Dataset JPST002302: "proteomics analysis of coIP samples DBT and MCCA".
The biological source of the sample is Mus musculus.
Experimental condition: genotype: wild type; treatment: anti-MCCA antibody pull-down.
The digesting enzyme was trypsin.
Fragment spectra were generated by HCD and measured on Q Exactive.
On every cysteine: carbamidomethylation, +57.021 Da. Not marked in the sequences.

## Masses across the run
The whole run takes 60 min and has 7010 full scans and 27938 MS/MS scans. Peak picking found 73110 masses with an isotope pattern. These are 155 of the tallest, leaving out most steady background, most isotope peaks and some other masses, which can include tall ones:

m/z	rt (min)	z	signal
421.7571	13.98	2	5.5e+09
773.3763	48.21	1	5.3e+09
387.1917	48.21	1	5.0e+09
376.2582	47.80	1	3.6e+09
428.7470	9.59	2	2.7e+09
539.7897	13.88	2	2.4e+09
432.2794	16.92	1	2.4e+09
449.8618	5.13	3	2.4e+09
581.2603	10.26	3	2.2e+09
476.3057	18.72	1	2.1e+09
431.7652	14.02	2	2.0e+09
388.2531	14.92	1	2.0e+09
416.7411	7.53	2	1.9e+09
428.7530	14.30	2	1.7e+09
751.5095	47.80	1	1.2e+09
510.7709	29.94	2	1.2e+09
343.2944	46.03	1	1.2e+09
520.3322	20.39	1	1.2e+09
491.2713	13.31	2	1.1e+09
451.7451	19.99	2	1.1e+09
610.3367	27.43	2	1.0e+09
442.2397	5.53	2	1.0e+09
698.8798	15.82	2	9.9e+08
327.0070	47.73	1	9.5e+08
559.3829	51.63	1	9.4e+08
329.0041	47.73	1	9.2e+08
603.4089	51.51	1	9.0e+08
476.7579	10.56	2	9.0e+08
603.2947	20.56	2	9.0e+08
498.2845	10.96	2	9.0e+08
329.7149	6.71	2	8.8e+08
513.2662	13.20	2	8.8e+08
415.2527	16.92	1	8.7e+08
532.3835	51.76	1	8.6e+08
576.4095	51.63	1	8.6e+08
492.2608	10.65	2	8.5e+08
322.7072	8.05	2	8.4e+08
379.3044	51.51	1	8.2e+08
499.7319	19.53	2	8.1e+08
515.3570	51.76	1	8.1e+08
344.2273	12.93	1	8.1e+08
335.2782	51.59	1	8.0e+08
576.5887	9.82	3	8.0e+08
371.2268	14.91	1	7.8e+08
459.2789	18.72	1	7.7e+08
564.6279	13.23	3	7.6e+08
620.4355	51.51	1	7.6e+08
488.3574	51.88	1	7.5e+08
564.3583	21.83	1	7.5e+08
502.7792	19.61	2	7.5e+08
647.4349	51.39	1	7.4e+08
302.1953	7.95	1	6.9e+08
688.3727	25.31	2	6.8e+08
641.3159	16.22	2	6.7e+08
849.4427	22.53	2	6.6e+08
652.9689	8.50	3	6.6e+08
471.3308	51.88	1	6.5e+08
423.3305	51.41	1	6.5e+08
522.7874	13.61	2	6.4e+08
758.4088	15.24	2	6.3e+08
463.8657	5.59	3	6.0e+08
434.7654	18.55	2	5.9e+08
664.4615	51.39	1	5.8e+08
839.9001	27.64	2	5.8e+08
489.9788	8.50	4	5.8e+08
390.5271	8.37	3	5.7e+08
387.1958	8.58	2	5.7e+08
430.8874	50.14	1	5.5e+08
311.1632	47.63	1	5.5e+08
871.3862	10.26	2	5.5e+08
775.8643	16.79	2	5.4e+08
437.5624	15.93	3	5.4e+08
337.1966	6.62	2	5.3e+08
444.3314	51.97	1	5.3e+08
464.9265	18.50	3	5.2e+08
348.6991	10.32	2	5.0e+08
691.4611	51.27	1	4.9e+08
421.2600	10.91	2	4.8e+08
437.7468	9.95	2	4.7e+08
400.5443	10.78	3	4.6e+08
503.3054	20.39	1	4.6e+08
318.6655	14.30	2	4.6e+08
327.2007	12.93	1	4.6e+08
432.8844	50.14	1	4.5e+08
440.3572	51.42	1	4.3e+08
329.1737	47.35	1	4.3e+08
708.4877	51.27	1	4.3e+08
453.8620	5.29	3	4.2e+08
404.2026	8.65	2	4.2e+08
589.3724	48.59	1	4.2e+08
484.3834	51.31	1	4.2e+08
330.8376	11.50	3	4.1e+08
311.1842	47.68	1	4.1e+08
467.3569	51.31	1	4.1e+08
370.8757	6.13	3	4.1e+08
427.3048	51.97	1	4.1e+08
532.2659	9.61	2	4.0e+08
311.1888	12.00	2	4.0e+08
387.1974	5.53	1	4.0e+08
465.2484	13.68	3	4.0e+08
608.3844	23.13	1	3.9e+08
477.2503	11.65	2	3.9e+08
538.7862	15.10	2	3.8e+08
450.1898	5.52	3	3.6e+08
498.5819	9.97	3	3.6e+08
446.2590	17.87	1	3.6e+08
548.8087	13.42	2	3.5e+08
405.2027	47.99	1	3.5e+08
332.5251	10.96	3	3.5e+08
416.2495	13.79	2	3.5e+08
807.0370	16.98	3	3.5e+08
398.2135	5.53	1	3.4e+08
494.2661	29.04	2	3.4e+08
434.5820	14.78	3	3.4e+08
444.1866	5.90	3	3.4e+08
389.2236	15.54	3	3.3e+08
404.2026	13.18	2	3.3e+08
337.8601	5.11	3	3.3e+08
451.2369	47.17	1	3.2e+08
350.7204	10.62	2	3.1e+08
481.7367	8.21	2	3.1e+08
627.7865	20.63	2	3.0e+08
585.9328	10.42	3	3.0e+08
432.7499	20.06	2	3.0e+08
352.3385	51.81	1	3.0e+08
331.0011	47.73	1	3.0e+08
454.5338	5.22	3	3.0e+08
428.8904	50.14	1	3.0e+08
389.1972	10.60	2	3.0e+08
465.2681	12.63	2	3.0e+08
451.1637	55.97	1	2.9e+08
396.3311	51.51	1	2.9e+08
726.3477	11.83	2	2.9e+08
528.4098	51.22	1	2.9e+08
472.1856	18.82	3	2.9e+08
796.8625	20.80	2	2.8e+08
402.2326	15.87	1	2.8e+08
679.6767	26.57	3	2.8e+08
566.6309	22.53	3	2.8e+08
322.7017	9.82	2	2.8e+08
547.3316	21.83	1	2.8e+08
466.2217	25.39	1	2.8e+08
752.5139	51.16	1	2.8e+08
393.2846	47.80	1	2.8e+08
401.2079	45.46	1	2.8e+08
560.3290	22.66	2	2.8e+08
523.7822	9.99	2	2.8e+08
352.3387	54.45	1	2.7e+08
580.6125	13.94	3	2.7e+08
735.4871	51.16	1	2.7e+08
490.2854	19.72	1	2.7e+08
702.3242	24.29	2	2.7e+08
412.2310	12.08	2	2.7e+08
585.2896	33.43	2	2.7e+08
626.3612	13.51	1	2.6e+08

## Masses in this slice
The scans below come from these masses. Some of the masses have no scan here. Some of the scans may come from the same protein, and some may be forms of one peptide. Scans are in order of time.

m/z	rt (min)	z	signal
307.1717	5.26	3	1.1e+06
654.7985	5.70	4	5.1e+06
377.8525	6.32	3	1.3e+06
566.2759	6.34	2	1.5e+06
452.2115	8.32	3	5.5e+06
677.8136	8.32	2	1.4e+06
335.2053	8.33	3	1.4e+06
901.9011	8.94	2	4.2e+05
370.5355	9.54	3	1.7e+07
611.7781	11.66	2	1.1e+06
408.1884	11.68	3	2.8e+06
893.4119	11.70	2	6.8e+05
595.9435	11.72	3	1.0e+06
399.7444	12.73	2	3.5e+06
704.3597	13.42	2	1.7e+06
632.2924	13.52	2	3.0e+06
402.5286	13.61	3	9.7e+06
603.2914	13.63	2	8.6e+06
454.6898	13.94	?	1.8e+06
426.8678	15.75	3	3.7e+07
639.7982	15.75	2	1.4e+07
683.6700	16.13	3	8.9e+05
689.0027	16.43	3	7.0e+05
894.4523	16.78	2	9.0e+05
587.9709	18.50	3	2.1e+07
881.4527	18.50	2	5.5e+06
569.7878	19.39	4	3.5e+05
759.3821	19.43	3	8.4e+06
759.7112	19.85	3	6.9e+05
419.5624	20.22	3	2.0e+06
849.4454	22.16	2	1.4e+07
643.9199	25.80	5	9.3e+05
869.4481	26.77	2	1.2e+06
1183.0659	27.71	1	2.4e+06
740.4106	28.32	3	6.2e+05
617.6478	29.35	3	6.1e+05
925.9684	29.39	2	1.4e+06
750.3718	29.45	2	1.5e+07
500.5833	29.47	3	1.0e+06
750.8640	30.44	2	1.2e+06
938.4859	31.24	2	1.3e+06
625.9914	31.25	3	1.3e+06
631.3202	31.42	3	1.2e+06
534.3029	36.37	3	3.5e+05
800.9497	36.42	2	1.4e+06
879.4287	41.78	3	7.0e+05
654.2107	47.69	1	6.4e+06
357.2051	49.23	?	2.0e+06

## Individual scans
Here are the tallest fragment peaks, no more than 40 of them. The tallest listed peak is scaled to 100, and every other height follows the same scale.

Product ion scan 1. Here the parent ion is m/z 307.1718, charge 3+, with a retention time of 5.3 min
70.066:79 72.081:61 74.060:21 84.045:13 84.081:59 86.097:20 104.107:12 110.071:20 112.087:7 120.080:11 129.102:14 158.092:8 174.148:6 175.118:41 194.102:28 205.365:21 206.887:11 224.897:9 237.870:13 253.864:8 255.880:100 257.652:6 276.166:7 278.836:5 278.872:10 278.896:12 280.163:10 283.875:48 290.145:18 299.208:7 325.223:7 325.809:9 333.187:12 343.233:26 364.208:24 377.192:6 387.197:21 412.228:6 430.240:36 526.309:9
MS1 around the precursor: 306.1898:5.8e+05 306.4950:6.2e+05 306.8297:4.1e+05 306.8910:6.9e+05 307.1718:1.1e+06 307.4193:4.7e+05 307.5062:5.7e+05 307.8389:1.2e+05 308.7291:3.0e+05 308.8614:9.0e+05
Fragment matches: 70.066 is P immonium | 74.060 is T immonium | 84.081 is K-NH3 immonium | 86.097 is L/I immonium | 112.087 is R-NH3 immonium | 158.092 is y1-NH3 | 175.118 is y1 | 276.166 is y2 | 325.223 is b3-H2O | 333.187 is y3 | 343.233 is b3 | 387.197 is y7-H2O^2 | 412.228 is y4-H2O | 430.240 is y4
Peptide candidates:
- KTIM[+15.9949]PGTR (prob. 0.99)
From: Four and a half LIM domains protein 2 (Fhl2, O70433)

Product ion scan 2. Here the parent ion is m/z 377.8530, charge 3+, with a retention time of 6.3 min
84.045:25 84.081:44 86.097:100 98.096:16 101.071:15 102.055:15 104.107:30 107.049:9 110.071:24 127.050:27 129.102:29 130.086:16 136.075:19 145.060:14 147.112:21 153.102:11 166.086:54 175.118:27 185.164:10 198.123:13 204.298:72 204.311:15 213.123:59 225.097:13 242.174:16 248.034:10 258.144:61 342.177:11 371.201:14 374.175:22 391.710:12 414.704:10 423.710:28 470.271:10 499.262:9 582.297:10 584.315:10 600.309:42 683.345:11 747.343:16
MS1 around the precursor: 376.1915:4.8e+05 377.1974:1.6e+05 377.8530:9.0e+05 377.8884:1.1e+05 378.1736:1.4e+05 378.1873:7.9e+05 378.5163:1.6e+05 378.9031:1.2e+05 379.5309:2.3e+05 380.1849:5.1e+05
Fragment matches: 84.045 is Q-NH3 immonium | 84.081 is K-NH3 immonium | 86.097 is L/I immonium | 101.071 is Q immonium | 110.071 is H immonium | 129.102 is y1-H2O | 130.086 is y1-NH3 | 145.060 is a2 | 147.112 is y1 | 258.144 is a3 | 342.177 is y6-CH4SO^2 | 371.201 is y3 | 374.175 is y6^2 | 391.710 is y7-CH4SO^2 | 414.704 is y7-H2O^2 | 423.710 is y7^2 | 499.262 is y4 | 582.297 is y5-H2O | 600.309 is y5 | 683.345 is y6-CH4SO | 747.343 is y6
Peptide candidates:
- GDIVM[+15.9949]TQSHK (prob. 0.99)
From: Immunoglobulin kappa chain variable 6-17 (Igkv6-17, P01633)

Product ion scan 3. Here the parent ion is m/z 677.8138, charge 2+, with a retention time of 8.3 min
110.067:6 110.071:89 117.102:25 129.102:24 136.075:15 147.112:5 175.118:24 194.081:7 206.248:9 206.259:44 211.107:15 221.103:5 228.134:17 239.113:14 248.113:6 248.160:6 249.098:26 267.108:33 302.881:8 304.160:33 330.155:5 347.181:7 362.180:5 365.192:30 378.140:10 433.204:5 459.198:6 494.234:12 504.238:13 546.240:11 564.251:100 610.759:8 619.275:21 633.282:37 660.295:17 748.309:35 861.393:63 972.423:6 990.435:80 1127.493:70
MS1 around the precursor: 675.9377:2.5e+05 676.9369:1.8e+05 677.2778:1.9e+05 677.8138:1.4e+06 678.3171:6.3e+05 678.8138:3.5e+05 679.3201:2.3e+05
Fragment matches: 110.071 is H immonium | 175.118 is y1 | 211.107 is b2-NH3 | 228.134 is b2 | 239.113 is internal HE-CO | 249.098 is internal HE-H2O | 267.108 is internal HE | 304.160 is y2 | 347.181 is b3-H2O | 365.192 is b3 | 433.204 is y3 | 494.234 is b4 | 504.238 is y4 | 564.251 is y9^2 | 619.275 is y10-H2O^2 | 633.282 is y5 | 748.309 is y6 | 861.393 is y7 | 972.423 is y8-H2O | 990.435 is y8 | 1127.493 is y9
Peptide candidates:
- VQHELDEAEER (prob. 0.99)
From: Myosin-6 (Myh6, Q02566) (or a close relative)

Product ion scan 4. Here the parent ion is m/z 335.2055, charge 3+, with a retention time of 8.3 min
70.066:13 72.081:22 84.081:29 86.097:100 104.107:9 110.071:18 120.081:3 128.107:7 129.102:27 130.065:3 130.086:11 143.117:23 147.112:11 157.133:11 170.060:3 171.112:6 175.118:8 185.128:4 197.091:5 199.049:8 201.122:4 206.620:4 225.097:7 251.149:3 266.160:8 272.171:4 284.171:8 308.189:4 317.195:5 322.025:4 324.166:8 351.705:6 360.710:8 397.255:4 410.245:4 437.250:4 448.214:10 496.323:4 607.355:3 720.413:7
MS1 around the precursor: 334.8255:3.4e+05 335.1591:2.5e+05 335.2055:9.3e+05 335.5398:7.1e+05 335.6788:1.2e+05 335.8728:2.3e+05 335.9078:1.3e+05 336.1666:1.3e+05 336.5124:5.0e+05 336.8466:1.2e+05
Fragment matches: 72.081 is V immonium | 84.081 is K-NH3 immonium | 86.097 is L/I immonium | 129.102 is y1-H2O | 130.086 is y1-NH3 | 143.117 is internal AV-CO | 147.112 is y1 | 157.133 is a2 | 171.112 is internal AV | 185.128 is b2 | 317.195 is y5^2 | 351.705 is y6-H2O^2 | 360.710 is y6^2 | 410.245 is y7^2 | 437.250 is y8-NH3^2 | 720.413 is y6
Peptide candidates:
- LAVSKMLNK (prob. 0.35)
From: Coatomer subunit gamma-2 (Copg2, Q9QXK3), if the peptide is right

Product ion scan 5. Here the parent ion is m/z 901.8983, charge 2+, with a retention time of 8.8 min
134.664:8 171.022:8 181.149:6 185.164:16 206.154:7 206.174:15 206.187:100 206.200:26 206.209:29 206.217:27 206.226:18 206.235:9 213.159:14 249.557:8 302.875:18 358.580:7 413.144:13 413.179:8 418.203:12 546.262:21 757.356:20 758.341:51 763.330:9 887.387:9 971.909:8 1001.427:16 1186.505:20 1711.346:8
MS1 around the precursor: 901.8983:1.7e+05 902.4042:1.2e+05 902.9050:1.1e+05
Fragment matches: 185.164 is a2 | 213.159 is b2 | 418.203 is y4 | 546.262 is y5 | 758.341 is y7 | 887.387 is y8 | 1001.427 is y9 | 1186.505 is y11
Peptide candidates:
- LVAGEM[+15.9949]GQNEPDQGGQ[+0.9840]R (prob. 0.80)
From: 3-hydroxyacyl-CoA dehydrogenase type-2 (Hsd17b10, O08756), if the peptide is right

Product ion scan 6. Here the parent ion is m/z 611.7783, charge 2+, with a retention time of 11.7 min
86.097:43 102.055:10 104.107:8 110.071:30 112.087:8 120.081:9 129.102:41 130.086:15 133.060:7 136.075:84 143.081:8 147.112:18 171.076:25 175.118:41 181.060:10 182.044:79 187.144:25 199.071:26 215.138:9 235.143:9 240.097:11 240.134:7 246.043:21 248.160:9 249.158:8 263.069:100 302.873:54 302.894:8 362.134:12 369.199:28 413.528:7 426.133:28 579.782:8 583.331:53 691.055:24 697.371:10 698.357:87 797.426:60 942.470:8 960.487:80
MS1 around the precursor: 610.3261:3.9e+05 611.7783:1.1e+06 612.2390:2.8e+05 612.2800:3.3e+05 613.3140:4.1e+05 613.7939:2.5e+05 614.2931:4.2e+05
Fragment matches: 86.097 is L/I immonium | 110.071 is H immonium | 112.087 is R-NH3 immonium | 136.075 is Y immonium | 175.118 is y1 | 187.144 is internal TI-CO | 199.071 is b2-CH4SO | 215.138 is internal TI | 263.069 is b2 | 362.134 is b3-CH4SO | 369.199 is y3 | 426.133 is b3 | 579.782 is parent-CH4SO^2 | 583.331 is y5 | 698.357 is y6 | 797.426 is y7 | 942.470 is y8-H2O | 960.487 is y8
Peptide candidates:
- DM[+15.9949]YVN[+0.9840]TIGHR (prob. 0.99)
From: Enoyl-CoA delta isomerase 1, mitochondrial (Eci1, P42125)

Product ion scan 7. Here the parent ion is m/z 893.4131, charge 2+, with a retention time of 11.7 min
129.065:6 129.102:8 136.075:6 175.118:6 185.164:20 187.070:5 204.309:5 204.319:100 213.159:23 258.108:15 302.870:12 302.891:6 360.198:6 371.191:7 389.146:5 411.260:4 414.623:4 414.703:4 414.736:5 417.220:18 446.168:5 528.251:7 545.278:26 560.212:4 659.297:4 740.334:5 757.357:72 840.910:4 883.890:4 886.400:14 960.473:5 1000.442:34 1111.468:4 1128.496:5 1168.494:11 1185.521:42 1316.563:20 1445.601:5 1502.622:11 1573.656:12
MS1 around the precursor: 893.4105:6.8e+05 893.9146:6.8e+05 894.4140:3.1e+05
Fragment matches: 129.065 is internal AG | 175.118 is y1 | 185.164 is a2 | 187.070 is internal GE | 213.159 is b2 | 258.108 is internal AGE | 360.198 is y3 | 389.146 is internal AGEM | 417.220 is y4 | 446.168 is internal EMGQ | 528.251 is y5-NH3 | 545.278 is y5 | 740.334 is y7-NH3 | 757.357 is y7 | 886.400 is y8 | 1000.442 is y9 | 1111.468 is y10-NH3 | 1128.496 is y10 | 1168.494 is y11-NH3 | 1185.521 is y11 | 1316.563 is y12 | 1445.601 is y13 | 1502.622 is y14 | 1573.656 is y15
Peptide candidates:
- LVAGEMGQNEPDQGGQR (prob. 0.99)
From: 3-hydroxyacyl-CoA dehydrogenase type-2 (Hsd17b10, O08756)

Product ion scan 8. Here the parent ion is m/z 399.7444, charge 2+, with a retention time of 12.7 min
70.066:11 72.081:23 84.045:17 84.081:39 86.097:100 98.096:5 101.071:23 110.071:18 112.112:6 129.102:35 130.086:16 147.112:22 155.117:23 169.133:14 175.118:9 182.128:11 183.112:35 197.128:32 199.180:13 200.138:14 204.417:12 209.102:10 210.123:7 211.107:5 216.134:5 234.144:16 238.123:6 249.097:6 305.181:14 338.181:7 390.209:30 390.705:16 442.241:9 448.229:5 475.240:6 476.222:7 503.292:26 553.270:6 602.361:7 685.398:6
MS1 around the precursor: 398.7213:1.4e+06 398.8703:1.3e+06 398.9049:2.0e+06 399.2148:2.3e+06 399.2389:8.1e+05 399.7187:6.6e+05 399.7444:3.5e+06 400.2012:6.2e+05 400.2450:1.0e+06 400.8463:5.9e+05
Fragment matches: 72.081 is V immonium | 86.097 is L/I immonium | 112.112 is a1 | 169.133 is a2 | 175.118 is y1 | 197.128 is b2 | 390.209 is y3 | 503.292 is y4 | 602.361 is y5
Peptide candidates:
- [+26.0157]-IGVITNR (prob. 0.60)
From: Small ribosomal subunit protein eS4 (Rps4x, P62702), if the peptide is right

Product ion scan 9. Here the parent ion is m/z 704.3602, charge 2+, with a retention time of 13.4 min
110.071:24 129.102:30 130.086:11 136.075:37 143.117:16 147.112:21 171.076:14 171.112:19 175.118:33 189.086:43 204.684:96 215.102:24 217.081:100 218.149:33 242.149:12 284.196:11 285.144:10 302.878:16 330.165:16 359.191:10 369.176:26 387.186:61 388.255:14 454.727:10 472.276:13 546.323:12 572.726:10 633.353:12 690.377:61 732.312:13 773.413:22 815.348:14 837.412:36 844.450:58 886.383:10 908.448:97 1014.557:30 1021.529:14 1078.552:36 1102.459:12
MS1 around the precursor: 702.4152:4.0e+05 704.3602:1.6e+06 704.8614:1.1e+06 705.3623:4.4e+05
Fragment matches: 129.102 is y1-H2O | 130.086 is y1-NH3 | 143.117 is internal IG-CO | 147.112 is y1 | 171.112 is internal IG | 189.086 is a2 | 217.081 is b2 | 218.149 is y2 | 242.149 is internal GIA | 284.196 is internal IGI | 330.165 is b3 | 359.191 is a4 | 369.176 is b4-H2O | 387.186 is b4 | 388.255 is y4 | 454.727 is y10^2 | 472.276 is y5-NH3 | 546.323 is y6 | 633.353 is y7 | 690.377 is y8 | 773.413 is y9-CH4SO | 837.412 is y9 | 844.450 is y10-CH4SO | 908.448 is y10 | 1014.557 is y12-CH4SO | 1021.529 is y11 | 1078.552 is y12
Peptide candidates:
- SEIGIAM[+15.9949]GSGTAVAK (prob. 0.99)
From: Sarcoplasmic/endoplasmic reticulum calcium ATPase 2 (Atp2a2, O55143)

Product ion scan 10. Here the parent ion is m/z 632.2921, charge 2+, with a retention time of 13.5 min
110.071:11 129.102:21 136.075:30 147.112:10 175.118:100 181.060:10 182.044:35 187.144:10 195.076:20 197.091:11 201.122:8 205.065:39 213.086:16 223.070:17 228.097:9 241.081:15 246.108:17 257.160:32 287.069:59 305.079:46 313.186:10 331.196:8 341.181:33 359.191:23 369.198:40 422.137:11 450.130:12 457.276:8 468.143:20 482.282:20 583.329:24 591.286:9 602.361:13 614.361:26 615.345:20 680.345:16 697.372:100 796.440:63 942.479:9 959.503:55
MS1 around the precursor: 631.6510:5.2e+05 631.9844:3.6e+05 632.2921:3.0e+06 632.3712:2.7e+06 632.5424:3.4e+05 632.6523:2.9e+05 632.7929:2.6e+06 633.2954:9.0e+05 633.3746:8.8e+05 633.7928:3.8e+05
Against scan 6, the neutral mass is about 41.03 Da heavier. The peaks in common include scan 6's y1, y3 and y5.
Fragment matches: 110.071 is H immonium | 136.075 is Y immonium | 175.118 is y1 | 241.081 is b2-CH4SO | 287.069 is b2-H2O | 305.079 is b2 | 369.198 is y3 | 450.130 is b3-H2O | 468.143 is b3 | 482.282 is y4 | 583.329 is y5 | 680.345 is y6-NH3 | 697.372 is y6 | 796.440 is y7 | 942.479 is y8-NH3 | 959.503 is y8
Peptide candidates:
- [+42.0106]-DM[+15.9949]YVNTIGHR (prob. 0.80)
From: Enoyl-CoA delta isomerase 1, mitochondrial (Eci1, P42125), if the peptide is right

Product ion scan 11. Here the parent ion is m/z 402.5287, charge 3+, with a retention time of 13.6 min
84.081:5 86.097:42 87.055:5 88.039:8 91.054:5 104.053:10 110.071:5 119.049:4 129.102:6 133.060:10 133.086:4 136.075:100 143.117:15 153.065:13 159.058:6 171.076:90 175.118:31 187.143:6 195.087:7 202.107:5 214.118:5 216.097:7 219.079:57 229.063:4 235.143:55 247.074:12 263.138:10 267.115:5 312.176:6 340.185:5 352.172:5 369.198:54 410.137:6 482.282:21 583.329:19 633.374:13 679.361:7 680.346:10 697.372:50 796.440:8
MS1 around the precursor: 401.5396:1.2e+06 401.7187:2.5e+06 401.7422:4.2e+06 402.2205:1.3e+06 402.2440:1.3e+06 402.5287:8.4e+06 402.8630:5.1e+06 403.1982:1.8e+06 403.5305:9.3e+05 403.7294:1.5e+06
Against scan 6, the neutral mass is about 16.98 Da lighter. Recurring here: scan 6's y1, y3 and y5.
Fragment matches: 86.097 is L/I immonium | 87.055 is N immonium | 88.039 is a1 | 104.053 is M immonium | 110.071 is H immonium | 136.075 is Y immonium | 175.118 is y1 | 195.087 is internal GH | 214.118 is internal VN | 216.097 is internal NT | 219.079 is a2 | 229.063 is b2-H2O | 235.143 is internal YV-CO | 247.074 is b2 | 263.138 is internal YV | 312.176 is y2 | 340.185 is y6-H2O^2 | 352.172 is y3-NH3 | 369.198 is y3 | 410.137 is b3 | 482.282 is y4 | 583.329 is y5 | 679.361 is y6-H2O | 680.346 is y6-NH3 | 697.372 is y6 | 796.440 is y7
Peptide candidates:
- DMYVNTIGHR (prob. 0.99)
From: Enoyl-CoA delta isomerase 1, mitochondrial (Eci1, P42125)

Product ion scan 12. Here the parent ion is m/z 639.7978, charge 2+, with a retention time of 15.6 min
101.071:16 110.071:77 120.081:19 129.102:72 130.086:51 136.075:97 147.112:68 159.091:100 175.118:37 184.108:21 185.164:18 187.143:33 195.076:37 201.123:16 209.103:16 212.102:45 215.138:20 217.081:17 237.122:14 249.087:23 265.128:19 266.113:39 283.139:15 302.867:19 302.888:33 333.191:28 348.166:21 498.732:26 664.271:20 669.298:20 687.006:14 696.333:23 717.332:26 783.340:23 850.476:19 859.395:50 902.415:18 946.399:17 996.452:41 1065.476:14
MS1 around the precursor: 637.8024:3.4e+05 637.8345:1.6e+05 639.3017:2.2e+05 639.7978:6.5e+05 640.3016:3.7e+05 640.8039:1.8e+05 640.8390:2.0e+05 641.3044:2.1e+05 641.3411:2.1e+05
Fragment matches: 110.071 is H immonium | 129.102 is y1-H2O | 130.086 is y1-NH3 | 136.075 is Y immonium | 147.112 is y1 | 159.091 is W immonium | 184.108 is a2 | 195.076 is b2-NH3 | 209.103 is internal AH | 212.102 is b2 | 265.128 is b3-H2O | 266.113 is b3-NH3 | 283.139 is b3 | 333.191 is y2 | 498.732 is y7^2 | 669.298 is internal PAHYAE | 696.333 is y5 | 783.340 is b7 | 859.395 is y6 | 946.399 is b8 | 996.452 is y7
Peptide candidates:
- NPAHYAEYWK (prob. 0.99)
From: Enoyl-CoA delta isomerase 1, mitochondrial (Eci1, P42125)

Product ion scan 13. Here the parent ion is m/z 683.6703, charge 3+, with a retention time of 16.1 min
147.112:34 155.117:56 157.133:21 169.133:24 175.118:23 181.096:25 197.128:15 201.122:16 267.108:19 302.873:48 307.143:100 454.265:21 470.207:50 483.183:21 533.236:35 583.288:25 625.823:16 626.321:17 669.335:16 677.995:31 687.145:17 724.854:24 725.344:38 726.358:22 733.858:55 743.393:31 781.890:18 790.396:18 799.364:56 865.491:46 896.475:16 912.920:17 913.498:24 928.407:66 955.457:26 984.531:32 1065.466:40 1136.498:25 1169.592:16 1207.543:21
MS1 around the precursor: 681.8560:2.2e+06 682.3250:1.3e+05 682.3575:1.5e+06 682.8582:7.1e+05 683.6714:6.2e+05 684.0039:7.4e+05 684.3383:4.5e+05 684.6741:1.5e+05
Fragment matches: 147.112 is y1 | 155.117 is b1 | 201.122 is internal TV | 267.108 is internal HE | 307.143 is y2 | 454.265 is b4 | 470.207 is y3 | 483.183 is internal HESE | 533.236 is y8^2 | 583.288 is y4 | 625.823 is b12^2 | 626.321 is b12^2 isotope | 669.335 is b13^2 | 677.995 is parent-NH3^3 | 724.854 is b14-H2O^2 | 725.344 is b14-NH3^2 | 726.358 is b7-NH3 | 733.858 is b14^2 | 743.393 is b7 | 781.890 is b15-NH3^2 | 790.396 is b15^2 | 799.364 is y6 | 896.475 is b9-NH3 | 913.498 is b9 | 928.407 is y7 | 984.531 is b10 | 1065.466 is y8 | 1136.498 is y9 | 1207.543 is y10
Peptide candidates:
- [+26.0157]-KALDSTTVAAHESEIYCK (prob. 0.90)
From: Cysteine and glycine-rich protein 3 (Csrp3, P50462)

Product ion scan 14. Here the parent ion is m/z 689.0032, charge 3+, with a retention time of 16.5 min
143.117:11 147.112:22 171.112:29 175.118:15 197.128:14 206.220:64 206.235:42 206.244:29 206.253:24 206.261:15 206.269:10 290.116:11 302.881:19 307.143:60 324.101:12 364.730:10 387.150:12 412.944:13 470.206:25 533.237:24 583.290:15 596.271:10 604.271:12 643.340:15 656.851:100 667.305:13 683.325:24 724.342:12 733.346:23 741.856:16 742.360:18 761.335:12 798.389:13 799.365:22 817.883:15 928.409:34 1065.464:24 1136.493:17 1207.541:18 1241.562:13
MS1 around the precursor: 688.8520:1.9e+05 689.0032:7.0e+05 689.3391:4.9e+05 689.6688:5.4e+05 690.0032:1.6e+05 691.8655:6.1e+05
Compared with scan 13, the neutral mass is about 16.00 Da heavier. Recurring here: that scan's y3, y4, y6, y7, y8, y8^2, y9 and y10. Shifted by that mass, divided by the ion's charge: scan 13's b1 to 171.112, b14^2 to 741.856.
Fragment matches: 143.117 is a1 | 147.112 is y1 | 171.112 is b1 | 290.116 is y2-NH3 | 307.143 is y2 | 324.101 is internal YC | 470.206 is y3 | 533.237 is y8^2 | 583.290 is y4 | 604.271 is y10^2 | 683.325 is parent-NH3^3 | 733.346 is b14-NH3^2 | 741.856 is b14^2 | 742.360 is b7-NH3 | 799.365 is y6 | 928.409 is y7 | 1065.464 is y8 | 1136.493 is y9 | 1207.541 is y10
Peptide candidates:
- [+42.0106]-KALDSTTVAAHESEIYCK (prob. 0.90)
From: Cysteine and glycine-rich protein 3 (Csrp3, P50462)

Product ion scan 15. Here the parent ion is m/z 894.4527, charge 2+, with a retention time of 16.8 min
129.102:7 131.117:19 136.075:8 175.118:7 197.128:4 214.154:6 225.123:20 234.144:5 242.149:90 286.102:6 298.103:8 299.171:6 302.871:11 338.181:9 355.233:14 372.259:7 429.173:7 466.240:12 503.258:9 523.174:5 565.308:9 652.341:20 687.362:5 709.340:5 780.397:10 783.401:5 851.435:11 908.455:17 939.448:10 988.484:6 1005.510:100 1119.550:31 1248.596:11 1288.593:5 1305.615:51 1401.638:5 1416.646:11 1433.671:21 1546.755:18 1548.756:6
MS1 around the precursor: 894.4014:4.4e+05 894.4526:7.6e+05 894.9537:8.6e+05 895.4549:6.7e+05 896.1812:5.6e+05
Fragment matches: 136.075 is Y immonium | 175.118 is y1 | 214.154 is a2 | 225.123 is b2-NH3 | 242.149 is b2 | 299.171 is internal IQG | 338.181 is y2 | 355.233 is b3 | 429.173 is internal QGEN | 466.240 is y3 | 503.258 is y9^2 | 565.308 is y4 | 652.341 is y5 | 780.397 is y6 | 783.401 is b7 | 851.435 is y7 | 908.455 is y8 | 988.484 is y9-NH3 | 1005.510 is y9 | 1119.550 is y10 | 1248.596 is y11 | 1288.593 is y12-NH3 | 1305.615 is y12 | 1416.646 is y13-NH3 | 1433.671 is y13 | 1546.755 is y14
Peptide candidates:
- LQIQGENPGAQSVQYR (prob. 0.99)
From: Putative mitochondrial transporter UCP3 (Ucp3, P56501)

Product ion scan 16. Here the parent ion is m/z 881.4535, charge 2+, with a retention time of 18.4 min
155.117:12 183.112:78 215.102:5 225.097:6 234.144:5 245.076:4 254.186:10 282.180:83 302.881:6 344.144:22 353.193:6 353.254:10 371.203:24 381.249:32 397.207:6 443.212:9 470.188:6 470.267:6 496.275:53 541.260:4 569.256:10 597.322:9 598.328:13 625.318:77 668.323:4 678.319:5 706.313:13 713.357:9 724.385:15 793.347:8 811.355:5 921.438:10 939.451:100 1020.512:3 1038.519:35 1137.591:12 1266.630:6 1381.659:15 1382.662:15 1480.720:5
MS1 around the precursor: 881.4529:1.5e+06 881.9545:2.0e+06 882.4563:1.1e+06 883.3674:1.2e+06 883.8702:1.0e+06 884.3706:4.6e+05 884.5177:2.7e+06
Fragment matches: 155.117 is a2 | 183.112 is b2 | 215.102 is internal VD | 225.097 is internal HS | 234.144 is y2 | 245.076 is internal DE | 254.186 is a3 | 282.180 is b3 | 344.144 is internal VDE | 353.193 is y3-H2O | 353.254 is a4 | 371.203 is y3 | 381.249 is b4 | 443.212 is internal VVDE | 470.188 is internal PEDQ | 470.267 is y4 | 496.275 is b5 | 569.256 is internal PEDQV | 597.322 is a6 | 598.328 is y5 | 625.318 is b6 | 706.313 is internal PEDQVH | 713.357 is y6 | 724.385 is b7 | 921.438 is y8-H2O | 939.451 is y8 | 1020.512 is y9-H2O | 1038.519 is y9 | 1137.591 is y10 | 1266.630 is y11 | 1381.659 is y12 | 1382.662 is y12 isotope | 1480.720 is y13
Peptide candidates:
- [+26.0157]-VGVVDEVVPEDQVHSK (prob. 0.90)
From: Enoyl-CoA delta isomerase 1, mitochondrial (Eci1, P42125)

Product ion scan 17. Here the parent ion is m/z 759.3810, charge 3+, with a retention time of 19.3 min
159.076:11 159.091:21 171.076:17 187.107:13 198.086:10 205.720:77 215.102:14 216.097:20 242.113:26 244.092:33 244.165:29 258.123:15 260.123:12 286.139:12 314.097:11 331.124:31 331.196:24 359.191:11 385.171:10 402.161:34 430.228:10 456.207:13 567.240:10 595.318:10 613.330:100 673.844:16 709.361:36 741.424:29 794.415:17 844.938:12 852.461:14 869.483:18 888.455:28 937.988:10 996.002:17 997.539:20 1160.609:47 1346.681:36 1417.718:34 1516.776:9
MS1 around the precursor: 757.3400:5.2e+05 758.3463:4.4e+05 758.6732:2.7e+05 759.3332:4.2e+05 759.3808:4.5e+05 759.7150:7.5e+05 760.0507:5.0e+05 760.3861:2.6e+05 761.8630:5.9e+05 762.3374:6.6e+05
Fragment matches: 159.076 is b2 | 159.091 is W immonium | 187.107 is internal VS | 198.086 is internal SQ-H2O | 215.102 is internal DV | 216.097 is internal SQ | 242.113 is internal STA-H2O | 244.092 is internal QD | 244.165 is y2 | 258.123 is internal AW | 260.123 is internal STA | 331.124 is internal SQD | 331.196 is y3 | 359.191 is internal VSTA | 402.161 is b4 | 595.318 is y6-H2O | 613.330 is y6 | 673.844 is y11^2 | 709.361 is y12^2 | 741.424 is y7 | 794.415 is y14^2 | 844.938 is y15^2 | 852.461 is y8-NH3 | 869.483 is y8 | 888.455 is y16^2 | 937.988 is y17^2 | 997.539 is y9 | 1160.609 is y10 | 1346.681 is y11 | 1417.718 is y12 | 1516.776 is y13
Peptide candidates:
- ASQDVSTAVAWYQQKPGQSPK (prob. 0.99)
From: a variant or close relative of Immunoglobulin kappa chain variable 6-17 (Igkv6-17, P01633)

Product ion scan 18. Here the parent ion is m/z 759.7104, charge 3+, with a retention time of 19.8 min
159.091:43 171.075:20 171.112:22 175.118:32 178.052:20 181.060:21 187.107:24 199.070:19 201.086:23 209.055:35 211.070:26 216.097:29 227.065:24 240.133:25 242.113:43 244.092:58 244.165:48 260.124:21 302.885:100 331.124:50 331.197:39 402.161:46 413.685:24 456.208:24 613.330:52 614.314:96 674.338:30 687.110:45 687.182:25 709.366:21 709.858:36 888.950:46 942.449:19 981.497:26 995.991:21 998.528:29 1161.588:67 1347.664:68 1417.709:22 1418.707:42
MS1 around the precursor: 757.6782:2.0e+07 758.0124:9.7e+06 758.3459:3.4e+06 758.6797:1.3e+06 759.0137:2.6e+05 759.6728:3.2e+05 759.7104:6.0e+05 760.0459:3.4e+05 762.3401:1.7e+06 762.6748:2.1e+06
Fragment matches: 159.091 is W immonium | 171.112 is internal AV | 187.107 is internal VS | 216.097 is internal SQ | 242.113 is internal STA-H2O | 244.092 is internal QD | 244.165 is y2 | 260.124 is internal STA | 331.124 is internal SQD | 331.197 is y3 | 402.161 is b4 | 613.330 is y6 | 674.338 is y11^2 | 709.858 is y12^2 | 888.950 is y16^2 | 981.497 is y9-NH3 | 995.991 is y18^2 | 998.528 is y9 | 1161.588 is y10 | 1347.664 is y11 | 1418.707 is y12
Peptide candidates:
- ASQDVSTAVAWYQQ[+0.9840]KPGQSPK (prob. 0.45)
- ASQDVSTAVAWYQQKPGQ[+0.9840]SPK (prob. 0.45)
- ASQDVSTAVAWYQ[+0.9840]QKPGQSPK (prob. 0.10)
Positional isomers that this scan does not fully resolve.
From: a variant or close relative of Immunoglobulin kappa chain variable 6-17 (Igkv6-17, P01633)

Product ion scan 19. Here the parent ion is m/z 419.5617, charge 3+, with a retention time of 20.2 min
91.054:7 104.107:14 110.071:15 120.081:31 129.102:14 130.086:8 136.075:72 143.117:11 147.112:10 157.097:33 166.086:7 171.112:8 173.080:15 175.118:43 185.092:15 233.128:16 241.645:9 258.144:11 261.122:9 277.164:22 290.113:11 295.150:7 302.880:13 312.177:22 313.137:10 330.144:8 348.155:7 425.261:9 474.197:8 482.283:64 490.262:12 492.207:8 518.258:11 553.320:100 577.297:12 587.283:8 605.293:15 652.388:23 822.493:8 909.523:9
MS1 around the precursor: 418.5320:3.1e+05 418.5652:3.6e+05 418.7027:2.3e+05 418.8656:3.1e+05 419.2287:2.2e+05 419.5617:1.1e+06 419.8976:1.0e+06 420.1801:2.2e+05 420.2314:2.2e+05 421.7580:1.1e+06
Fragment matches: 110.071 is H immonium | 136.075 is Y immonium | 143.117 is internal GL-CO | 157.097 is a2 | 171.112 is internal GL | 175.118 is y1 | 185.092 is b2 | 233.128 is internal PY-CO | 241.645 is y4^2 | 258.144 is internal SGL | 261.122 is internal PY | 277.164 is y5^2 | 295.150 is y2-NH3 | 312.177 is y2 | 330.144 is b3-H2O | 348.155 is b3 | 425.261 is y3 | 474.197 is b5-H2O | 482.283 is y4 | 492.207 is b5 | 518.258 is internal PYSGL | 553.320 is y5 | 577.297 is a6 | 587.283 is b6-H2O | 605.293 is b6 | 652.388 is y6 | 822.493 is y8 | 909.523 is y9
Peptide candidates:
- SPYSGLVAGLHR (prob. 0.99)
From: Putative mitochondrial transporter UCP3 (Ucp3, P56501)

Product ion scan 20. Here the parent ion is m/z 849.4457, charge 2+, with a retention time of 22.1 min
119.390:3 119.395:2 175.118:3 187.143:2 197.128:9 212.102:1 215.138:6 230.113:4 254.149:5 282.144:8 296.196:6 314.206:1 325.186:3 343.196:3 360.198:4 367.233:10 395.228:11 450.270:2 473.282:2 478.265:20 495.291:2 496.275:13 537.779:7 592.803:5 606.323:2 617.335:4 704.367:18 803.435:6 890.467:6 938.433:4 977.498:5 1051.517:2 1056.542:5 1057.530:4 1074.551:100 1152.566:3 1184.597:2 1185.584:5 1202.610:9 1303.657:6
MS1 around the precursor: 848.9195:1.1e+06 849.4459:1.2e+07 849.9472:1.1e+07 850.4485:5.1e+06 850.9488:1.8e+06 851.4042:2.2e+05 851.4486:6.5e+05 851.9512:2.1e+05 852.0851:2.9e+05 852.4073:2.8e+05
Fragment matches: no ion series assigned
Peptide candidates: no peptide assigned

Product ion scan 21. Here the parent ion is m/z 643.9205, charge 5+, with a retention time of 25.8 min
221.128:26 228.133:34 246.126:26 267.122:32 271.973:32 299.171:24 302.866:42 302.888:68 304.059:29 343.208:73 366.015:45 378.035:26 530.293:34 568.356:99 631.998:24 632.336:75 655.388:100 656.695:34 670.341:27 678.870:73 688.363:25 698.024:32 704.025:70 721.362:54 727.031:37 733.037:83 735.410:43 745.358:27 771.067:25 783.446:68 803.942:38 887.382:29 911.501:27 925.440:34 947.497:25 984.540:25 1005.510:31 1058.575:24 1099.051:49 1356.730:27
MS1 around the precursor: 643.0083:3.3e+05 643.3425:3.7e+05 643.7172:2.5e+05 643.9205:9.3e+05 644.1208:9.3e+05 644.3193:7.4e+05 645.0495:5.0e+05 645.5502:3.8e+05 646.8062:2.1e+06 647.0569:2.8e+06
Fragment matches: 228.133 is b3 | 299.171 is internal GLQ | 343.208 is y3 | 568.356 is y5 | 631.998 is y17^3 | 632.336 is y17^3 isotope | 655.388 is y6 | 670.341 is y18^3 | 678.870 is y12^2 | 704.025 is y19^3 | 733.037 is y20^3 | 735.410 is y13^2 | 745.358 is b9 | 783.446 is y7 | 803.942 is y14^2 | 887.382 is b10-H2O | 911.501 is y8 | 947.497 is y17^2 | 1058.575 is y9 | 1099.051 is y20^2 | 1356.730 is y12
Peptide candidates:
- GIGFGQGAGCLSTDTGEHLGLQFQQSPKPAR via the M+1 peak (prob. 0.99)
From: Cysteine and glycine-rich protein 3 (Csrp3, P50462)

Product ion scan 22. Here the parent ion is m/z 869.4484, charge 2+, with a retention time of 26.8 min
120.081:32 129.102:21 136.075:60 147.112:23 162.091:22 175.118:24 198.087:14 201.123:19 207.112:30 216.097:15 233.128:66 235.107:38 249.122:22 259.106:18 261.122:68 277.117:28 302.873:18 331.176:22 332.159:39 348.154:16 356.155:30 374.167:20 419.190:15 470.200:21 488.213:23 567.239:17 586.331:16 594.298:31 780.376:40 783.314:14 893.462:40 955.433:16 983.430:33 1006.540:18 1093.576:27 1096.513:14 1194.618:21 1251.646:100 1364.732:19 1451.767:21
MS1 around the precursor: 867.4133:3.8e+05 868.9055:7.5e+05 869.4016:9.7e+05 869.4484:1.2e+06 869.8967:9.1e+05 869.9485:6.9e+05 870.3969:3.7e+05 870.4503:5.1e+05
Fragment matches: 136.075 is Y immonium | 175.118 is y1 | 356.155 is b4-H2O | 374.167 is b4 | 594.298 is y4 | 780.376 is y5 | 893.462 is y6 | 1006.540 is y7 | 1093.576 is y8 | 1194.618 is y9 | 1251.646 is y10 | 1364.732 is y11 | 1451.767 is y12
Peptide candidates:
- ASQSIGTSILWYQQR (prob. 0.75)

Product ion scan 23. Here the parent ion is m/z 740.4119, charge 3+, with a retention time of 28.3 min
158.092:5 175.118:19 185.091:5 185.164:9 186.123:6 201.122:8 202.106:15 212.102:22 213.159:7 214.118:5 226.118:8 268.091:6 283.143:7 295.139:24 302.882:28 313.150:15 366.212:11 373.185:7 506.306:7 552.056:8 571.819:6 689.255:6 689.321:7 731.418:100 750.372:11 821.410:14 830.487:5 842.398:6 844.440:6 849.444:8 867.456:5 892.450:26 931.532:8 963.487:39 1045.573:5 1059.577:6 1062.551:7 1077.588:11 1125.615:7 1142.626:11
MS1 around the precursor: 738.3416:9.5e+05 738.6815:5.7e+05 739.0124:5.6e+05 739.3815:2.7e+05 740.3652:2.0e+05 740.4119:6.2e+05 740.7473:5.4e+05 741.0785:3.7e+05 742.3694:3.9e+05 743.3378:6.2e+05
Fragment matches: 158.092 is y1-NH3 | 175.118 is y1 | 185.091 is internal PS | 185.164 is a2 | 201.122 is internal TV | 212.102 is internal PN | 213.159 is b2 | 226.118 is internal PQ | 295.139 is internal TPN-H2O | 313.150 is internal TPN | 366.212 is y6^2 | 373.185 is internal PQF | 506.306 is y4 | 571.819 is y10^2 | 731.418 is y6 | 830.487 is y7 | 849.444 is b9-H2O | 867.456 is b9 | 931.532 is y8 | 1045.573 is y9 | 1059.577 is b11-H2O | 1077.588 is b11 | 1142.626 is y10
Peptide candidates:
- LVGTPNPSTPLPNTVPQFIAR (prob. 0.90)
From: RNA-binding protein with multiple splicing (Rbpms, Q9WVB0)

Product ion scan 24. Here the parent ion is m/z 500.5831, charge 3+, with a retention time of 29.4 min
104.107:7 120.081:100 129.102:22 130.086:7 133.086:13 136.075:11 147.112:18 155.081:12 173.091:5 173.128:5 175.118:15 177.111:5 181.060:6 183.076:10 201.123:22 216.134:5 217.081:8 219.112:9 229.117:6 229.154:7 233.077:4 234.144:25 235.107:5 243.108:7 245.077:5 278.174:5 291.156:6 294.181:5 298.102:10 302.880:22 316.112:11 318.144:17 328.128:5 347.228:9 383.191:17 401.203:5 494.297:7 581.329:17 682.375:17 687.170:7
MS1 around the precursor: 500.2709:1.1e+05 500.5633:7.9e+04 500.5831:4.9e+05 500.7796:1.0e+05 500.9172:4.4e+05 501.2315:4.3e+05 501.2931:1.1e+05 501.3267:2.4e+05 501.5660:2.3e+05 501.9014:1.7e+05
Fragment matches: 120.081 is F immonium | 129.102 is y1-H2O | 130.086 is y1-NH3 | 147.112 is y1 | 173.091 is a2 | 173.128 is internal IS-CO | 183.076 is b2-H2O | 201.123 is internal IS | 216.134 is y2-H2O | 229.117 is internal DI | 234.144 is y2 | 235.107 is internal SF | 243.108 is internal QN | 298.102 is b3-H2O | 316.112 is b3 | 347.228 is y3 | 494.297 is y4 | 581.329 is y5 | 682.375 is y6
Peptide candidates:
- EADIQNFTSFISK (prob. 0.99)
From: Enoyl-CoA delta isomerase 1, mitochondrial (Eci1, P42125)

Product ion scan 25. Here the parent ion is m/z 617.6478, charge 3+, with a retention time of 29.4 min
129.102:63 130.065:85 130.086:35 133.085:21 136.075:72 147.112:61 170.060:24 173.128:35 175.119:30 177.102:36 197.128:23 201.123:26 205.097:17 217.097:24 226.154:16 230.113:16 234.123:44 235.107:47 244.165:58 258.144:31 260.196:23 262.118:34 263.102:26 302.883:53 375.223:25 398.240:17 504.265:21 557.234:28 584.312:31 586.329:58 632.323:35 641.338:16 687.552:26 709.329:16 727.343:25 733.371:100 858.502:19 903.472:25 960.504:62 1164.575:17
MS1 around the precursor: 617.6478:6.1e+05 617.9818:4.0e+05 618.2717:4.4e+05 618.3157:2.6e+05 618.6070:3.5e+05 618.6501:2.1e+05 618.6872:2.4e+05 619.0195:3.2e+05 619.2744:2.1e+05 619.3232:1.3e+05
Fragment matches: 129.102 is y1-H2O | 130.086 is y1-NH3 | 147.112 is y1 | 234.123 is a2 | 258.144 is y2-H2O | 262.118 is b2 | 375.223 is y3 | 504.265 is y4 | 557.234 is b6-NH3 | 632.323 is y5 | 727.343 is b8-NH3 | 733.371 is y6 | 903.472 is y8 | 960.504 is y9 | 1164.575 is y11
Peptide candidates:
- NFGPTGIGFGGLTQQ[+0.9840]VEK (prob. 0.95)
- NFGPTGIGFGGLTQ[+0.9840]QVEK (prob. 0.05)
Positional isomers that this scan does not fully resolve.
From: Cysteine and glycine-rich protein 3 (Csrp3, P50462)

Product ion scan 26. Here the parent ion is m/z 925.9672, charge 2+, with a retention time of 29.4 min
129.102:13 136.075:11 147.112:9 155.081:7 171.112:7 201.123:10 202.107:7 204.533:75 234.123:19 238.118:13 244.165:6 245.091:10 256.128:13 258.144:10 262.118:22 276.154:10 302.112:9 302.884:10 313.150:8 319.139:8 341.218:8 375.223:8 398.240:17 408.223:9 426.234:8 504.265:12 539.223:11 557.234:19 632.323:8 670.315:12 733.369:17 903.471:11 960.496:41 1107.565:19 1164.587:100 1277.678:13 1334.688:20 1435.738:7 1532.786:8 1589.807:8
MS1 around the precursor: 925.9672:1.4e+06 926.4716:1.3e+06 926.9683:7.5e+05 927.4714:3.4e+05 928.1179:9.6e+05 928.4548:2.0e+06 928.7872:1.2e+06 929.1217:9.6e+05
The same neutral mass as scan 25, at another charge and at about the same time. Recurring here: scan 25's y1, y3, y4, y5, y6, y8, y9 and y11.
Fragment matches: 129.102 is y1-H2O | 147.112 is y1 | 155.081 is internal GP | 171.112 is internal GI | 234.123 is a2 | 238.118 is internal GPT-H2O | 245.091 is b2-NH3 | 256.128 is internal GPT | 258.144 is y2-H2O | 262.118 is b2 | 276.154 is y2 | 302.112 is b3-NH3 | 313.150 is internal GPTG | 319.139 is b3 | 375.223 is y3 | 426.234 is internal PTGIG | 504.265 is y4 | 557.234 is b6-NH3 | 632.323 is y5 | 670.315 is b7-NH3 | 733.369 is y6 | 903.471 is y8 | 960.496 is y9 | 1107.565 is y10 | 1164.587 is y11 | 1277.678 is y12 | 1334.688 is y13 | 1435.738 is y14 | 1532.786 is y15 | 1589.807 is y16
Peptide candidates:
- NFGPTGIGFGGLTQQ[+0.9840]VEK (prob. 0.95)
- NFGPTGIGFGGLTQ[+0.9840]QVEK (prob. 0.05)
Positional isomers that this scan does not fully resolve.
From: Cysteine and glycine-rich protein 3 (Csrp3, P50462)

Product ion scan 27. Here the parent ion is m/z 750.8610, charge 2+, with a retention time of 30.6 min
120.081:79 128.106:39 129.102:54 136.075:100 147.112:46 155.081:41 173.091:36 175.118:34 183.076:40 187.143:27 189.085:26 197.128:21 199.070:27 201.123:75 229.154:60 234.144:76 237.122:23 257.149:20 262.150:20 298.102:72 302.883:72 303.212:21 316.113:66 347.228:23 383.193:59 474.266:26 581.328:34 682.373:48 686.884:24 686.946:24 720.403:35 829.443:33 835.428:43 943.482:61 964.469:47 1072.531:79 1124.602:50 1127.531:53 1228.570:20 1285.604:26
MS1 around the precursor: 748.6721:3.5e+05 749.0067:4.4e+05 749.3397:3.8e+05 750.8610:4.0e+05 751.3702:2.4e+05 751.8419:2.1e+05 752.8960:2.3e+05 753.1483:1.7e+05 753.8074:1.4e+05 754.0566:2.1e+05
Against scan 24, this peptide measures about 0.98 Da heavier. The peaks in common include scan 24's b3, y1, y2, y3, y5 and y6.
Fragment matches: 120.081 is F immonium | 129.102 is y1-H2O | 147.112 is y1 | 173.091 is a2 | 183.076 is b2-H2O | 234.144 is y2 | 298.102 is b3-H2O | 316.113 is b3 | 347.228 is y3 | 581.328 is y5 | 682.373 is y6 | 829.443 is y7 | 943.482 is y8 | 1072.531 is y9
Peptide candidates:
- EADIQ[+0.9840]NFTSFISK (prob. 0.98)
From: Enoyl-CoA delta isomerase 1, mitochondrial (Eci1, P42125)

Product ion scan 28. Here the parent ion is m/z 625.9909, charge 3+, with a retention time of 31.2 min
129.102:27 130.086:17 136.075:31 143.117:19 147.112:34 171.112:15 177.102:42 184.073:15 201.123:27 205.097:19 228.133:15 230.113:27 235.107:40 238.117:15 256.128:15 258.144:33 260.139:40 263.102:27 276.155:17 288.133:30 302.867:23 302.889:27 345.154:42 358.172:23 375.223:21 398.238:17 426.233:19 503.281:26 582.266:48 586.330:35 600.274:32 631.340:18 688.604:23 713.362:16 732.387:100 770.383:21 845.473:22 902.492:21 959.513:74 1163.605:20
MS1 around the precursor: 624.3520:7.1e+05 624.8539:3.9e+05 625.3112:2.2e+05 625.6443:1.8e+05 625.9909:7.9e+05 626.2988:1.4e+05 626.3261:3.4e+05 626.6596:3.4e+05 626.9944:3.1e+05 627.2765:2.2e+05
Compared with scan 26, this peptide measures about 25.03 Da heavier. Recurring here: scan 26's y1, y2 and y3.
Fragment matches: 129.102 is y1-H2O | 130.086 is y1-NH3 | 143.117 is internal GI-CO | 147.112 is y1 | 171.112 is internal GI | 177.102 is internal FG-CO | 205.097 is internal FG | 228.133 is internal QV | 230.113 is internal TQ | 238.117 is internal GPT-H2O | 256.128 is internal GPT | 258.144 is y2-H2O | 260.139 is a2 | 276.155 is y2 | 288.133 is b2 | 345.154 is b3 | 358.172 is internal TQQ | 375.223 is y3 | 426.233 is internal PTGIG | 503.281 is y4 | 582.266 is b6-H2O | 600.274 is b6 | 631.340 is y5 | 713.362 is b7 | 732.387 is y6 | 770.383 is b8 | 845.473 is y7 | 902.492 is y8 | 959.513 is y9 | 1163.605 is y11
Peptide candidates:
- [+26.0157]-NFGPTGIGFGGLTQQVEK (prob. 0.90)
From: Cysteine and glycine-rich protein 3 (Csrp3, P50462)

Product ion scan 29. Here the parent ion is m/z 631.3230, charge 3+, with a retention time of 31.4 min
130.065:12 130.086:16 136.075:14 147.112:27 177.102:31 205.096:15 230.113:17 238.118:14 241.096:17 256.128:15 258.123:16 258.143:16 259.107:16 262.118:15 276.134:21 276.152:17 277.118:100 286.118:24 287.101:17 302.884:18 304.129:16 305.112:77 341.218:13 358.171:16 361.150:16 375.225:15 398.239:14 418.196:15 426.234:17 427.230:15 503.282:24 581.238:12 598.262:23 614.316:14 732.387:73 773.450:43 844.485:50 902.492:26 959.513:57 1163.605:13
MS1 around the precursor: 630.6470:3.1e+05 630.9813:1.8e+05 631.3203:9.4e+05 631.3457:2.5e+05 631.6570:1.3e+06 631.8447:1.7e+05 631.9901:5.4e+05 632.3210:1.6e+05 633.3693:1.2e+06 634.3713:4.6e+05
Against scan 28, the neutral mass is about 16.00 Da heavier. The peaks in common include scan 28's y1, y2, y3, y4, y6, y8, y9 and y11. Moved by the same mass: scan 28's b2 to 304.129, b3 to 361.150.
Fragment matches: 130.086 is y1-NH3 | 147.112 is y1 | 177.102 is internal FG-CO | 205.096 is internal FG | 230.113 is internal TQ | 238.118 is internal GPT-H2O | 256.128 is internal GPT | 258.143 is y2-H2O | 262.118 is internal GFG | 276.134 is a2 | 276.152 is y2 | 286.118 is b2-H2O | 287.101 is b2-NH3 | 304.129 is b2 | 358.171 is internal TQQ | 361.150 is b3 | 375.225 is y3 | 426.234 is internal PTGIG | 503.282 is y4 | 598.262 is b6-H2O | 614.316 is y5-NH3 | 732.387 is y6 | 902.492 is y8 | 959.513 is y9 | 1163.605 is y11
Peptide candidates:
- [+42.0106]-NFGPTGIGFGGLTQQVEK (prob. 0.80)
From: Cysteine and glycine-rich protein 3 (Csrp3, P50462), if the peptide is right

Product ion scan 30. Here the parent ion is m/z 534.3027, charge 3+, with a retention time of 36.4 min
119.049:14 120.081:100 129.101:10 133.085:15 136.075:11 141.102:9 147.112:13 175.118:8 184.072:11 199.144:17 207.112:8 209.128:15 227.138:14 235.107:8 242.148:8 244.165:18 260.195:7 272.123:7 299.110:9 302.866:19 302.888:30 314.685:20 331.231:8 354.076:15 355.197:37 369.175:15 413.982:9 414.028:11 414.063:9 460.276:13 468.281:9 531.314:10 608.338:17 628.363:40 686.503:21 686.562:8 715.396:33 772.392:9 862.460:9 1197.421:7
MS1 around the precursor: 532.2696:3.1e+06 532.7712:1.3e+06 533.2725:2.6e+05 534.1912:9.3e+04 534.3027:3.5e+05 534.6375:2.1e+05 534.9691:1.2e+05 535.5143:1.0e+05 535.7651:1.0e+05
Fragment matches: 120.081 is F immonium | 129.101 is y1-H2O | 147.112 is y1 | 199.144 is a2 | 207.112 is internal FS-CO | 209.128 is b2-H2O | 227.138 is b2 | 235.107 is internal FS | 242.148 is internal LQ | 260.195 is y2 | 272.123 is internal AEA | 314.685 is y6^2 | 331.231 is y3 | 355.197 is b3 | 369.175 is internal PAEA | 460.276 is y4 | 468.281 is b4 | 531.314 is y5 | 608.338 is b6-H2O | 628.363 is y6 | 715.396 is y7 | 862.460 is y8
Peptide candidates:
- [+42.0106]-ALQLGTLFSPAEALK (prob. 0.90)
From: Enoyl-CoA delta isomerase 1, mitochondrial (Eci1, P42125)

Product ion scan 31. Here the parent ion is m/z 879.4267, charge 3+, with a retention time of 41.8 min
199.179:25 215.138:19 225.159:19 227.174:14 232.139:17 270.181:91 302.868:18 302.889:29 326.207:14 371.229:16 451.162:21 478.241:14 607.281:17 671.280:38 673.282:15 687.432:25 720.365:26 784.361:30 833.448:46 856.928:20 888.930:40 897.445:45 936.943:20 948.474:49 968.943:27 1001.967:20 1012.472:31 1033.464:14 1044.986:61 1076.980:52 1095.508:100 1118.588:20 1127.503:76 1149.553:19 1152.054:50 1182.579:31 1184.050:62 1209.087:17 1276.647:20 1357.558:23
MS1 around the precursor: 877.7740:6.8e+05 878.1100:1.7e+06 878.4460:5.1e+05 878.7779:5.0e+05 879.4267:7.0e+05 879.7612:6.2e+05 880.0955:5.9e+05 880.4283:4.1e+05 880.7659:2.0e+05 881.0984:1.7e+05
Fragment matches: no ion series assigned
Peptide candidates: none found

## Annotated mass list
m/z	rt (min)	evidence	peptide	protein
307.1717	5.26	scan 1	KTIM[+15.9949]PGTR	Fhl2
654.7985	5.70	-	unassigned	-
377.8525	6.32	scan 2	GDIVM[+15.9949]TQSHK	Igkv6-17
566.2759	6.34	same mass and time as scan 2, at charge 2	GDIVM[+15.9949]TQSHK	Igkv6-17
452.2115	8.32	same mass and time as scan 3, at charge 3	VQHELDEAEER	Myh6 (or a close relative)
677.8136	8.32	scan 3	VQHELDEAEER	Myh6 (or a close relative)
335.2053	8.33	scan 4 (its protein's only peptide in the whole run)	LAVSKMLNK (only a guess)	Copg2, if the peptide is right (rests on one peptide)
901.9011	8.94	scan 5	LVAGEM[+15.9949]GQNEPDQGGQ[+0.9840]R (uncertain)	Hsd17b10, if the peptide is right
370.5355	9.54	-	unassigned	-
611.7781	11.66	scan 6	DM[+15.9949]YVN[+0.9840]TIGHR	Eci1
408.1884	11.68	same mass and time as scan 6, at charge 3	DM[+15.9949]YVN[+0.9840]TIGHR	Eci1
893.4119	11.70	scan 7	LVAGEMGQNEPDQGGQR	Hsd17b10
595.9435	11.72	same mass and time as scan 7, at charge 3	LVAGEMGQNEPDQGGQR	Hsd17b10
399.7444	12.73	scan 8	[+26.0157]-IGVITNR (uncertain)	Rps4x, if the peptide is right
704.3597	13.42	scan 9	SEIGIAM[+15.9949]GSGTAVAK	Atp2a2
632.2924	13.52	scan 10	[+42.0106]-DM[+15.9949]YVNTIGHR (uncertain)	Eci1, if the peptide is right
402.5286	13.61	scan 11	DMYVNTIGHR	Eci1
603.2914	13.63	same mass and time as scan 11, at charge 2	DMYVNTIGHR	Eci1
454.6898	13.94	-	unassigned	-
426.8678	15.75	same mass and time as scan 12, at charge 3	NPAHYAEYWK	Eci1
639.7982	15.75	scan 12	NPAHYAEYWK	Eci1
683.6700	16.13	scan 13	[+26.0157]-KALDSTTVAAHESEIYCK	Csrp3
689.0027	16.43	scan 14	[+42.0106]-KALDSTTVAAHESEIYCK	Csrp3
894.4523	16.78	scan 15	LQIQGENPGAQSVQYR	Ucp3
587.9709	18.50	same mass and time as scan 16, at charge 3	[+26.0157]-VGVVDEVVPEDQVHSK	Eci1
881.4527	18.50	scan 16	[+26.0157]-VGVVDEVVPEDQVHSK	Eci1
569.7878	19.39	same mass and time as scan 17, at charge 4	ASQDVSTAVAWYQQKPGQSPK	a variant or close relative of Igkv6-17
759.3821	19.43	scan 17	ASQDVSTAVAWYQQKPGQSPK	a variant or close relative of Igkv6-17
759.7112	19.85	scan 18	ASQDVSTAVAWYQQ[+0.9840]KPGQSPK (site uncertain)	a variant or close relative of Igkv6-17
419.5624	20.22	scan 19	SPYSGLVAGLHR	Ucp3
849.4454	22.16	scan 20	unassigned	-
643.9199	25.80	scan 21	GIGFGQGAGCLSTDTGEHLGLQFQQSPKPAR via the M+1 peak	Csrp3
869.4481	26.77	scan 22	ASQSIGTSILWYQQR (uncertain)	-
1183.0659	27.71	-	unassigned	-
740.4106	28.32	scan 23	LVGTPNPSTPLPNTVPQFIAR	Rbpms
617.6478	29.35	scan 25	NFGPTGIGFGGLTQQ[+0.9840]VEK (site uncertain)	Csrp3
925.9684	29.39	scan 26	NFGPTGIGFGGLTQQ[+0.9840]VEK (site uncertain)	Csrp3
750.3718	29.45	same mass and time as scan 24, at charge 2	EADIQNFTSFISK	Eci1
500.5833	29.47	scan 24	EADIQNFTSFISK	Eci1
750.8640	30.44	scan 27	EADIQ[+0.9840]NFTSFISK	Eci1
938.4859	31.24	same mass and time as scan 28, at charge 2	[+26.0157]-NFGPTGIGFGGLTQQVEK	Csrp3
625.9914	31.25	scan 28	[+26.0157]-NFGPTGIGFGGLTQQVEK	Csrp3
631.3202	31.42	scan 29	[+42.0106]-NFGPTGIGFGGLTQQVEK (uncertain)	Csrp3, if the peptide is right
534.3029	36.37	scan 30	[+42.0106]-ALQLGTLFSPAEALK	Eci1
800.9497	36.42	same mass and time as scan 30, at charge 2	[+42.0106]-ALQLGTLFSPAEALK	Eci1
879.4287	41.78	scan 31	unassigned	-
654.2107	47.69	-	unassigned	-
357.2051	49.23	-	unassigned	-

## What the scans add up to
- Scans 2, 17 and 18: 2 peptides of Immunoglobulin kappa chain variable 6-17 (Igkv6-17, P01633) or of its close relatives.
- Scans 6, 11, 12, 16, 24, 27 and 30: 5 peptides of Enoyl-CoA delta isomerase 1, mitochondrial (Eci1, P42125). These scans cover residues 104-113, 178-187, 192-222 and 258-270 of its 289 residues. Scan 10 may belong here too.
- Scans 13, 14, 21, 25, 26 and 28: 3 peptides of Cysteine and glycine-rich protein 3 (Csrp3, P50462). These scans cover residues 42-59, 70-100 and 175-192 of its 194 residues. Scan 29 may belong here too.
- Scans 15 and 19: 2 peptides of Putative mitochondrial transporter UCP3 (Ucp3, P56501). These scans cover residues 41-56 and 73-84 of its 308 residues.